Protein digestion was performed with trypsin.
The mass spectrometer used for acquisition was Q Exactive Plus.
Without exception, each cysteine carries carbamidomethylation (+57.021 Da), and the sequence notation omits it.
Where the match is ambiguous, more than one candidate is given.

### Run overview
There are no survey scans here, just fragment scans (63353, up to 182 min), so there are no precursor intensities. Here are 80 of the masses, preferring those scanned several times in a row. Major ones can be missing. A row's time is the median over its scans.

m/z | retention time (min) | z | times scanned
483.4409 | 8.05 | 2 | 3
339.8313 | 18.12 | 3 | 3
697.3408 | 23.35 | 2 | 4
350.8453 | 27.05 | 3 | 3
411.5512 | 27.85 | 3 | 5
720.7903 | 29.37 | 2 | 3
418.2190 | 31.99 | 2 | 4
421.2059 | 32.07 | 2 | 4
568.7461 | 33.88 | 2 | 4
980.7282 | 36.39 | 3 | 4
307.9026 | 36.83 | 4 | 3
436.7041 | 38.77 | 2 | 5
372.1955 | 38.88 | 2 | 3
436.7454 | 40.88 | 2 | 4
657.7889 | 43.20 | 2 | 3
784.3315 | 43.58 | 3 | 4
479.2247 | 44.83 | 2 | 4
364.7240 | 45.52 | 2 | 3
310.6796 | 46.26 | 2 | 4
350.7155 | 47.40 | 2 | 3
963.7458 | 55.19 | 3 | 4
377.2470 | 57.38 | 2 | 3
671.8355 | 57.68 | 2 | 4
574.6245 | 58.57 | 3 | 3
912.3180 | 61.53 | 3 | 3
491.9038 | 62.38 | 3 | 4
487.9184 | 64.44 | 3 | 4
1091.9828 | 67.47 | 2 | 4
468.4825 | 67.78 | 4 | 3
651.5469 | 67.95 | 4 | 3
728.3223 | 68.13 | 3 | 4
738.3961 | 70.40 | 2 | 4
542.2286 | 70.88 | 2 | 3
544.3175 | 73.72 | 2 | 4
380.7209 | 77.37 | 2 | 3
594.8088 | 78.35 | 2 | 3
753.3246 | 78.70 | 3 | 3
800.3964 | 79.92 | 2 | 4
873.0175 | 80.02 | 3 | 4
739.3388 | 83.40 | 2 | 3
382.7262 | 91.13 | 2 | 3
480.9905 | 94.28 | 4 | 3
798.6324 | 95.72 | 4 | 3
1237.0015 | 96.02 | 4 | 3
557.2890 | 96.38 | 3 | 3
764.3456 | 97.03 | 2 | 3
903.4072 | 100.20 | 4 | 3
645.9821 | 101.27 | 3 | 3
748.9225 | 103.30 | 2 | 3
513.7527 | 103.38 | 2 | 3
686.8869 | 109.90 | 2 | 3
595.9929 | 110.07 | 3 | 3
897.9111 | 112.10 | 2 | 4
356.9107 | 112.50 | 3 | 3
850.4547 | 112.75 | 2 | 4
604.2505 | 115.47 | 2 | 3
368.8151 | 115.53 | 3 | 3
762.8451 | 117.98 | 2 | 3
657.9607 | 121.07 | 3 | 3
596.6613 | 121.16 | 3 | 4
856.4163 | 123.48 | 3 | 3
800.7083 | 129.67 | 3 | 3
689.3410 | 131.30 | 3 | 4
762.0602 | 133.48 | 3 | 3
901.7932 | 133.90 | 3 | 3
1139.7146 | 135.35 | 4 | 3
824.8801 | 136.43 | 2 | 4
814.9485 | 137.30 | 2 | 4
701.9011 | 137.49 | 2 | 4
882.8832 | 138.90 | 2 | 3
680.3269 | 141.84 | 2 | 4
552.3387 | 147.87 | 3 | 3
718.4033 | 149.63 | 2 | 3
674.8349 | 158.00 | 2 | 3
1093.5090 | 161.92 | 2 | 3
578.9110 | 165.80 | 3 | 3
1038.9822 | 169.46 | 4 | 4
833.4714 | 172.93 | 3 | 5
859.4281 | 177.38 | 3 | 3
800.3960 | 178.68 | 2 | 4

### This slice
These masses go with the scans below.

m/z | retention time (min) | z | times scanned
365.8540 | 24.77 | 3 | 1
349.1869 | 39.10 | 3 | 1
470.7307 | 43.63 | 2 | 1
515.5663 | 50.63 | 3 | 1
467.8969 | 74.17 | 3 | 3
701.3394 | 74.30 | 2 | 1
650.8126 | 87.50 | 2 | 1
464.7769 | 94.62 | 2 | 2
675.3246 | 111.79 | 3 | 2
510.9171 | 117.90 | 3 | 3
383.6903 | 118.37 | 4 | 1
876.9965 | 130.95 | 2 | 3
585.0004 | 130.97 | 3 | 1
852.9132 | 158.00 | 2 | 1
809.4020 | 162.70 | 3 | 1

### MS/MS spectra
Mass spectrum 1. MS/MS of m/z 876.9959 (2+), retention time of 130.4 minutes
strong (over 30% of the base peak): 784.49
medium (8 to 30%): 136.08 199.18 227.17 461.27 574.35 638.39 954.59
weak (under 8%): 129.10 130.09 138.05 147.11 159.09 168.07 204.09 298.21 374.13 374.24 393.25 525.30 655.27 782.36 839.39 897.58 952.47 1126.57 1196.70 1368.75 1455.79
Ions assigned: {"y1 +K": 147.11, "y3 +NI": 374.24, "y4 +S": 461.27, "y5 +L": 574.35, "y7 +PI": 784.49, "y8 +I": 897.58, "y9 +G": 954.59, "y11 +NQ": 1196.70, "y13 +GD": 1368.75, "y14 +S": 1455.79, "b2 +IL": 227.17, "b3 +A": 298.21, "y1-H2O": 129.10, "y1-NH3": 130.09, "b8-NH3": 782.36, "b9-NH3": 839.39, "b10-NH3": 952.47, "a2": 199.18, "SGDN internal": 374.13, "PILSN internal": 525.30, "PILSNI internal": 638.39}
Interpretation: ILASGDNQGIPILSNIK
Confidence: 99%

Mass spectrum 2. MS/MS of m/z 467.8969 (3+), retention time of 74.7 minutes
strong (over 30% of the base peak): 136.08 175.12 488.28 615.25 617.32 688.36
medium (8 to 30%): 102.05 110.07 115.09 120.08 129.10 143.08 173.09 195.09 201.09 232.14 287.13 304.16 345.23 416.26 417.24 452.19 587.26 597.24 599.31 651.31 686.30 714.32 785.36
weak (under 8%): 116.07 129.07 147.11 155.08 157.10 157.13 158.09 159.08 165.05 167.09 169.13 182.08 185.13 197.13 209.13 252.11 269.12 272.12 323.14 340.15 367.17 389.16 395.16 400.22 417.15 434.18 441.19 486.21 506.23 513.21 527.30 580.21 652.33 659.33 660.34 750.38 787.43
Ions assigned: {"y1 +R": 175.12, "y2 +E": 304.16, "y3 +L": 417.24, "y3^2+": 209.13, "y4 +A": 488.28, "y5 +E": 617.32, "y6 +A": 688.36, "y7 +V": 787.43, "b2 +GH": 195.09, "b3 +G": 252.11, "b4 +A": 323.14, "b5 +E": 452.19, "b6 +Y": 615.25, "b7 +V": 714.32, "b8 +A": 785.36, "y1-NH3": 158.09, "y2-NH3": 287.13, "y3-NH3": 400.22, "y5-H2O": 599.31, "b5-H2O": 434.18, "b6-H2O": 597.24, "a2": 167.09, "a6": 587.26, "GA internal": 129.07, "AL-CO internal": 157.13, "AE-CO internal": 173.09, "AL internal": 185.13, "AE internal": 201.09, "AEA internal": 272.12, "imm. E": 102.05, "imm. H": 110.07, "imm. Y": 136.08}
Interpretation: GHGAEYVAEALER
Confidence: 99%

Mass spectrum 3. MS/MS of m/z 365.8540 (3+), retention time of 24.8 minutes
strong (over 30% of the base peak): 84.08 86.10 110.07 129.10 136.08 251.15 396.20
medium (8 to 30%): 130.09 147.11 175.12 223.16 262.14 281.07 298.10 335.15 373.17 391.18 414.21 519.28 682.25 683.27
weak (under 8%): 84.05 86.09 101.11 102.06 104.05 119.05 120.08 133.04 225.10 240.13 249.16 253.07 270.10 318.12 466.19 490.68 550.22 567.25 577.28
Ions assigned: {"y1 +K": 147.11, "y2 +D": 262.14, "y3 +E": 391.18, "y4 +K": 519.28, "b2 +HL": 251.15, "b3 +Y": 414.21, "b4 +Y": 577.28, "y1-H2O": 129.10, "y1-NH3": 130.09, "y3-H2O": 373.17, "b3-H2O": 396.20, "a2": 223.16, "imm. E-H2O": 84.05, "imm. K-NH3": 84.08, "imm. L/I": 86.10, "imm. K": 101.11, "imm. E": 102.06, "imm. H": 110.07, "imm. Y": 136.08}
Interpretation: HLYYKEDK
Confidence: 99%

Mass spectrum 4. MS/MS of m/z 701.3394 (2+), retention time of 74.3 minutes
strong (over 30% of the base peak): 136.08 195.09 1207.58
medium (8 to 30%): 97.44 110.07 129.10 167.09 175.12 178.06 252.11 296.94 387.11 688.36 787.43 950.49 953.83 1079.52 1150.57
The same neutral mass as scan 2, in a different charge state and at about the same time. Shared peaks include scan 2's b2, b3, y1, y6 and y7.
Ions assigned: {"y1 +R": 175.12, "y6": 688.36, "y7 +V": 787.43, "y8 +Y": 950.49, "y9 +E": 1079.52, "y10 +A": 1150.57, "y11 +G": 1207.58, "b2 +GH": 195.09, "b3 +G": 252.11, "a2": 167.09, "imm. H": 110.07, "imm. Y": 136.08}
Interpretation: GHGAEYVAEALER
Confidence: 99%

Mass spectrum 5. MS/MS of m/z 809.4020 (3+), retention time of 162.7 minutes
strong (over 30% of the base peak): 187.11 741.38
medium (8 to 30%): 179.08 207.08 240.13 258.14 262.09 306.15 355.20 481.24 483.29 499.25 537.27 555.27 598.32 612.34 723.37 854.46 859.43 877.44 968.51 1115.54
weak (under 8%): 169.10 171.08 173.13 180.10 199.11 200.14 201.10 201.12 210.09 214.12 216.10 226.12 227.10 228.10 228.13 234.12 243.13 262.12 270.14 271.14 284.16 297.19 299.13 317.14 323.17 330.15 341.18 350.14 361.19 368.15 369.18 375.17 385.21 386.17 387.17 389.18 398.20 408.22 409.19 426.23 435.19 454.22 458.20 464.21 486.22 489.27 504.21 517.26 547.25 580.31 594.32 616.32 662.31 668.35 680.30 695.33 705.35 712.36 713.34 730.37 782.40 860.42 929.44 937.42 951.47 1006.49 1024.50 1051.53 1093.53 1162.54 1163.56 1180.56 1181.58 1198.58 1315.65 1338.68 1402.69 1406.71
Ions assigned: {"y2 +PA": 187.11, "y3 +A": 258.14, "y4 +P": 355.20, "y5 +K": 483.29, "y6 +E": 612.34, "y7 +E": 741.38, "y8 +L": 854.46, "y9 +N": 968.51, "y10 +M[+15.9949]": 1115.54, "y12 +SL": 1315.65, "y13 +S": 1402.69, "b3 +SAG": 216.10, "b4 +T": 317.14, "b6 +SL": 517.26, "b7 +V": 616.32, "b8 +N": 730.37, "b9 +F": 877.44, "b10 +F": 1024.50, "b12 +SS": 1198.58, "y2-H2O": 169.10, "y3-H2O": 240.13, "y6-H2O": 594.32, "y7-H2O": 723.37, "y9-NH3": 951.47, "y13-CH4SO": 1338.68, "b4-H2O": 299.13, "b5-H2O": 386.17, "b6-H2O": 499.25, "b7-H2O": 598.32, "b8-H2O": 712.36, "b8-NH3": 713.34, "b9-H2O": 859.43, "b10-H2O": 1006.49, "b11-H2O": 1093.53, "b12-H2O": 1180.56, "a6": 489.27, "SL-CO internal": 173.13, "NL-CO internal": 200.14, "SL internal": 201.12, "VN internal": 214.12, "NL internal": 228.13, "NF-CO internal": 234.12, "LE internal": 243.13, "M[+15.9949]N internal": 262.09, "NF internal": 262.12, "KPA internal": 297.19, "VNF internal": 361.19, "LM[+15.9949]N internal": 375.17, "NFF internal": 409.19, "EKPA internal": 426.23, "SSLM[+15.9949] internal": 435.19, "NLEE internal": 486.22, "M[+15.9949]NLE internal": 504.21}
Interpretation: SAGTSLVNFFSSLM[+15.9949]NLEEKPAPA
Confidence: 99%

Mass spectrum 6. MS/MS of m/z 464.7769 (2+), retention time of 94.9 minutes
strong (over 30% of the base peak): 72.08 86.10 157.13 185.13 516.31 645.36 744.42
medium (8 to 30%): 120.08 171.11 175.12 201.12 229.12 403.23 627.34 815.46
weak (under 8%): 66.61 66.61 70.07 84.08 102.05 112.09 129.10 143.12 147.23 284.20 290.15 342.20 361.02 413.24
Ions assigned: {"y1 +R": 175.12, "y2 +D": 290.15, "y3 +L": 403.23, "y4 +L": 516.31, "y5 +E": 645.36, "y6 +V": 744.42, "y7 +A": 815.46, "b2 +LA": 185.13, "b3 +V": 284.20, "b4 +E": 413.24, "a2": 157.13, "AV-CO internal": 143.12, "AV internal": 171.11, "VE-CO internal": 201.12, "VE internal": 229.12, "imm. V": 72.08, "imm. L/I": 86.10, "imm. E": 102.05, "imm. R-NH3": 112.09}
Interpretation: LAVELLDR
Confidence: 99%

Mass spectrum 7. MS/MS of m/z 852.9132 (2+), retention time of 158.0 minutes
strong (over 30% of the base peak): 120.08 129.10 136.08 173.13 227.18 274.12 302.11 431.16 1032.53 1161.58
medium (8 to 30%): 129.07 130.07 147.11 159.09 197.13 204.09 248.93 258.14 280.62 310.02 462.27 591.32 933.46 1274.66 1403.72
Ions assigned: {"y1 +K": 147.11, "y4 +AMI": 462.27, "y5 +E": 591.32, "y8 +DQV": 933.46, "y9 +V": 1032.53, "y10 +E": 1161.58, "y11 +I": 1274.66, "y12 +E": 1403.72, "b2 +DW": 302.11, "b3 +E": 431.16, "y1-H2O": 129.10, "a2": 274.12, "imm. W": 159.09}
Interpretation: DWEIEVDQVEAMIK
Confidence: 99%

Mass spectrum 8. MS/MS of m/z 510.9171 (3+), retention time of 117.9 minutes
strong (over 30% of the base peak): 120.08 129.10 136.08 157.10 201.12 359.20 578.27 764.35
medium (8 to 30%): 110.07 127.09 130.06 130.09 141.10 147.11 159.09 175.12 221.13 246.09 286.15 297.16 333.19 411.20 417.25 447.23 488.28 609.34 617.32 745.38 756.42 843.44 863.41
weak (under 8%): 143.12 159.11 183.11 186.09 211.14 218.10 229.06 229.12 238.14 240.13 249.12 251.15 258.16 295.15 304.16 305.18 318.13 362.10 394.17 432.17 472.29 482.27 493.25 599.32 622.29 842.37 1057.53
Ions assigned: {"y1 +R": 175.12, "y3 +PS": 359.20, "y4 +L": 472.29, "y5 +H": 609.34, "y5^2+": 305.18, "y6 +F": 756.42, "y7 +S": 843.44, "y9 +DV": 1057.53, "b2 +DL": 229.12, "b10-NH3^2+": 578.27, "a2": 201.12, "imm. H": 110.07, "imm. F": 120.08}
Interpretation: DLNMDVSFHLPSR
Confidence: 99%

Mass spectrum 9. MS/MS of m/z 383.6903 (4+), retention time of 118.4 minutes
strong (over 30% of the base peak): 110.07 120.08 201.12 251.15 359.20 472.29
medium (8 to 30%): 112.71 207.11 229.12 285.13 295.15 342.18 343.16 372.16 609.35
Ions assigned: {"y3 +PSR": 359.20, "y4 +L": 472.29, "y5 +H": 609.35, "b2 +DL": 229.12, "b3 +N": 343.16, "y3-NH3": 342.18, "a2": 201.12, "HL internal": 251.15, "FH internal": 285.13, "SFH internal": 372.16, "imm. H": 110.07, "imm. F": 120.08}
Interpretation: DLNMDVSFHLPSR as its M+1 isotope
Confidence: 90%

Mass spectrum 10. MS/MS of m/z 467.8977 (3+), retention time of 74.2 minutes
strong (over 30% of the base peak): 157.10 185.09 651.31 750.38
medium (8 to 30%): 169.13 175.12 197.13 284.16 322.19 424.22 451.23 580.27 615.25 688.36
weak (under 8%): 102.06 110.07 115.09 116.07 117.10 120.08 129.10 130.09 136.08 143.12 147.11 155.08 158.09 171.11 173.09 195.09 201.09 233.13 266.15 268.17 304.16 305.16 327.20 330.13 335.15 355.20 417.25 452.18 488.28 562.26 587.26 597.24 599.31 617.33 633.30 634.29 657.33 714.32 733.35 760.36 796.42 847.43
The same precursor as scan 2. Shared peaks include scan 2's b6, b7, y1, y2, y3, y4, y5 and y6.
Ions assigned: {"y1 +R": 175.12, "y2 +E": 304.16, "y3 +L": 417.25, "y4 +A": 488.28, "y5 +E": 617.33, "y6 +A": 688.36, "b2 +GH": 195.09, "b5 +GAE": 452.18, "b6 +Y": 615.25, "b7 +V": 714.32, "y1-NH3": 158.09, "y5-H2O": 599.31, "b6-H2O": 597.24, "a6": 587.26, "imm. E": 102.06, "imm. H": 110.07, "imm. Y": 136.08}
Interpretation: GHGAEYVAEALER
Confidence: 90%

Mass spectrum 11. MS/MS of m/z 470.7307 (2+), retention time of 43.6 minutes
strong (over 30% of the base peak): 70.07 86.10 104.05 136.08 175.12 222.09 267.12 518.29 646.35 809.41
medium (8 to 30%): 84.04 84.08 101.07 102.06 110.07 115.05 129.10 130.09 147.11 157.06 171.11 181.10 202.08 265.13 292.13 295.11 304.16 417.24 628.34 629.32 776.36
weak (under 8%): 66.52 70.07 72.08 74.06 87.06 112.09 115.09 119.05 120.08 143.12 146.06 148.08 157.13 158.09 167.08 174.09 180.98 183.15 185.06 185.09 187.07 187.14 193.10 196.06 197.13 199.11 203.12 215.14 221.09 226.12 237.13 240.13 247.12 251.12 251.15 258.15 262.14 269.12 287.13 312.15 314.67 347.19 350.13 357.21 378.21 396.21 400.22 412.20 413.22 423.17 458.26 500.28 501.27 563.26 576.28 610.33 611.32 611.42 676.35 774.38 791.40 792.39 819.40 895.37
Ions assigned: {"y1 +R": 175.12, "y2 +E": 304.16, "y3 +L": 417.24, "y4 +T": 518.29, "y5 +Q": 646.35, "y6 +Y": 809.41, "b2 +MY": 295.11, "b3 +Q": 423.17, "y1-NH3": 158.09, "y2-NH3": 287.13, "y3-NH3": 400.22, "y4-H2O": 500.28, "y4-NH3": 501.27, "y5-H2O": 628.34, "y5-NH3": 629.32, "y5-H2O^2+": 314.67, "y6-H2O": 791.40, "y6-NH3": 792.39, "y6-H2O^2+": 396.21, "a2": 267.12, "TL-CO internal": 187.14, "TL-H2O internal": 197.13, "TL internal": 215.14, "YQ internal": 292.13, "imm. T": 74.06, "imm. E-H2O": 84.04, "imm. L/I": 86.10, "imm. Q": 101.07, "imm. E": 102.06, "imm. M": 104.05, "imm. R-NH3": 112.09, "imm. Y": 136.08}
Interpretation: MYQTLER
Confidence: 99%

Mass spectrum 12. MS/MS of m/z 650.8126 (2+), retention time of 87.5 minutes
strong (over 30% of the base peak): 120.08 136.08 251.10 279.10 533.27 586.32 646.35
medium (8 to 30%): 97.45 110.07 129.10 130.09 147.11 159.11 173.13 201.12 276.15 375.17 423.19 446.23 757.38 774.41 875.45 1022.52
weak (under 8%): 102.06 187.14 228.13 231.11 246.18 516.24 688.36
Ions assigned: {"y1 +K": 147.11, "y4 +NNA": 446.23, "y5 +S": 533.27, "y6 +L": 646.35, "y7 +Q": 774.41, "y8 +T": 875.45, "y9 +F": 1022.52, "b2 +DY": 279.10, "y1-H2O": 129.10, "y1-NH3": 130.09, "y2-NH3": 201.12, "y5-NH3": 516.24, "y7-NH3": 757.38, "a2": 251.10, "imm. F": 120.08, "imm. Y": 136.08}
Interpretation: DYFTQLSNNAK
Confidence: 99%

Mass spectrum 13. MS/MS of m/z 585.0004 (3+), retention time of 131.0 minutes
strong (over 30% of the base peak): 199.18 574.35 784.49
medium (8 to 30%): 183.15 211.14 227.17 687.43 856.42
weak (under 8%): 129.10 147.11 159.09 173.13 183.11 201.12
Same neutral mass as scan 1, at another charge. The peaks in common include scan 1's b2, y1, y5 and y7.
Ions assigned: {"y1 +K": 147.11, "y5": 574.35, "y6 +I": 687.43, "y7 +P": 784.49, "b2 +IL": 227.17, "b9": 856.42, "y1-H2O": 129.10, "a2": 199.18, "LS-CO internal": 173.13, "LS-H2O internal": 183.11, "IP-CO internal": 183.15, "LS internal": 201.12, "IP internal": 211.14}
Interpretation: ILASGDNQGIPILSNIK
Confidence: 90%

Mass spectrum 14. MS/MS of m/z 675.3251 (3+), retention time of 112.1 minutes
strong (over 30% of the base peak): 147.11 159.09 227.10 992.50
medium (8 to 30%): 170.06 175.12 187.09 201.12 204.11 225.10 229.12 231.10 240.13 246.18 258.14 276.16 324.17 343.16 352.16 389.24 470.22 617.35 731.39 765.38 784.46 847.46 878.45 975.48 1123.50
Ions assigned: {"y1 +K": 147.11, "y2 +E": 276.16, "y3 +I": 389.24, "y5 +DI": 617.35, "y6 +N": 731.39, "y7 +F": 878.45, "y8 +N": 992.50, "b2 +EK": 258.14, "y8-NH3": 975.48, "b2-H2O": 240.13, "b4-H2O": 470.22, "DI-CO internal": 201.12, "DI internal": 229.12, "TE internal": 231.10, "NDI internal": 343.16, "imm. W": 159.09}
Interpretation: EKTETEWQNFNDIIEK
Confidence: 99%

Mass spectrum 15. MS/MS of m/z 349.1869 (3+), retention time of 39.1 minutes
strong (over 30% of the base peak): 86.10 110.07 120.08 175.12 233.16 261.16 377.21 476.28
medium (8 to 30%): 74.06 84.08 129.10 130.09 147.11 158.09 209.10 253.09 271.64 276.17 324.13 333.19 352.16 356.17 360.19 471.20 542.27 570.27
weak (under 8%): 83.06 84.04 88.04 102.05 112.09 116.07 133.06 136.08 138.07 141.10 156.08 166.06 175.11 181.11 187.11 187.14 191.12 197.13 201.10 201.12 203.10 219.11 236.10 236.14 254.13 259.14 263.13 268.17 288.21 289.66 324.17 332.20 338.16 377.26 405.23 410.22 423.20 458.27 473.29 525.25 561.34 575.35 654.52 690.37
Ions assigned: {"y1 +R": 175.12, "y2 +T": 276.17, "y3 +T": 377.21, "y4 +V": 476.28, "y5 +V": 575.35, "y6 +N[+0.9840]": 690.37, "b2 +FA": 219.11, "b3 +H": 356.17, "b4 +N[+0.9840]": 471.20, "b4^2+": 236.10, "b5 +V": 570.27, "y1-NH3": 158.09, "y2-NH3": 259.14, "y3-NH3": 360.19, "y4-H2O": 458.27, "b2-H2O": 201.10, "b3-H2O": 338.16, "a2": 191.12, "a5": 542.27, "TT-CO internal": 175.11, "AH-CO internal": 181.11, "VT internal": 201.12, "TT internal": 203.10, "AH internal": 209.10, "HN[+0.9840] internal": 253.09, "AHN[+0.9840] internal": 324.13, "HN[+0.9840]V internal": 352.16, "imm. T": 74.06, "imm. H": 110.07, "imm. R-NH3": 112.09, "imm. F": 120.08}
Interpretation: FAHN[+0.9840]VVTTR
Confidence: 99%

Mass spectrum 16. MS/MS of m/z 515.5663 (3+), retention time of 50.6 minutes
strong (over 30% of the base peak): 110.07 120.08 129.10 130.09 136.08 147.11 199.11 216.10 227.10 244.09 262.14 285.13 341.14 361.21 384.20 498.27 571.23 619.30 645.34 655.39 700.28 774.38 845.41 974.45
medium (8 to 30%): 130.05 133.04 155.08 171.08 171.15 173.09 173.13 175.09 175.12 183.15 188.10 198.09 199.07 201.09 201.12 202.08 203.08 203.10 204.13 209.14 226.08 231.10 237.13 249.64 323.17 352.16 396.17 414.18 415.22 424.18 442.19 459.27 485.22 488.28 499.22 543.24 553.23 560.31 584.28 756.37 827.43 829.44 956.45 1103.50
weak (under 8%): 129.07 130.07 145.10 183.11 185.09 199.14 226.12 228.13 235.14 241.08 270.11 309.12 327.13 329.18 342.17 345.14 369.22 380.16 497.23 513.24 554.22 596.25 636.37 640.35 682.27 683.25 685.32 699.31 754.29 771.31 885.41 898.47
Ions assigned: {"y1 +K": 147.11, "y2 +D": 262.14, "y3 +V": 361.21, "y4 +H": 498.27, "y4^2+": 249.64, "y5 +F": 645.34, "y5^2+": 323.17, "y6 +E": 774.38, "y7 +A": 845.41, "y8 +E": 974.45, "y9 +E": 1103.50, "b2 +PE": 227.10, "b3 +N": 341.14, "b4 +T": 442.19, "b5 +E": 571.23, "b6 +E": 700.28, "b7 +A": 771.31, "y1-H2O": 129.10, "y1-NH3": 130.09, "y6-H2O": 756.37, "y8-H2O": 956.45, "y9-H2O^2+": 543.24, "b4-H2O": 424.18, "b5-H2O": 553.23, "b6-NH3": 683.25, "b7-NH3": 754.29, "a2": 199.11, "EA-CO internal": 173.09, "NT-CO internal": 188.10, "NT-H2O internal": 198.09, "EA internal": 201.09, "TE-CO internal": 203.10, "HV-CO internal": 209.14, "NT internal": 216.10, "EN-H2O internal": 226.08, "TE internal": 231.10, "HV internal": 237.13, "EN internal": 244.09, "FH internal": 285.13, "ENT-H2O internal": 327.13, "ENT internal": 345.14, "HVD internal": 352.16, "FHV internal": 384.20, "EFH-H2O internal": 396.17, "EFH internal": 414.18, "AEFH internal": 485.22, "EFHV internal": 513.24, "imm. H": 110.07, "imm. F": 120.08}
Interpretation: PENTEEAEFHVDK
Confidence: 99%

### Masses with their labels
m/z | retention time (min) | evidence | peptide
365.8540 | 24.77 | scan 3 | HLYYKEDK
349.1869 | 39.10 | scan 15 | FAHN[+0.9840]VVTTR
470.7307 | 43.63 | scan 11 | MYQTLER
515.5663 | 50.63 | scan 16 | PENTEEAEFHVDK
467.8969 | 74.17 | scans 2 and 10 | GHGAEYVAEALER
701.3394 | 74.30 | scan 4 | GHGAEYVAEALER
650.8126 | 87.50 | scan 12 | DYFTQLSNNAK
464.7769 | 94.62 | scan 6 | LAVELLDR
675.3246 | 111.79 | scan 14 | EKTETEWQNFNDIIEK
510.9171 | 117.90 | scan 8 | DLNMDVSFHLPSR
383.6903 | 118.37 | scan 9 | DLNMDVSFHLPSR as its M+1 isotope
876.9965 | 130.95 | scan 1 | ILASGDNQGIPILSNIK
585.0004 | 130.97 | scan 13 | ILASGDNQGIPILSNIK
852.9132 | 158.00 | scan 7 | DWEIEVDQVEAMIK
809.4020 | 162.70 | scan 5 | SAGTSLVNFFSSLM[+15.9949]NLEEKPAPA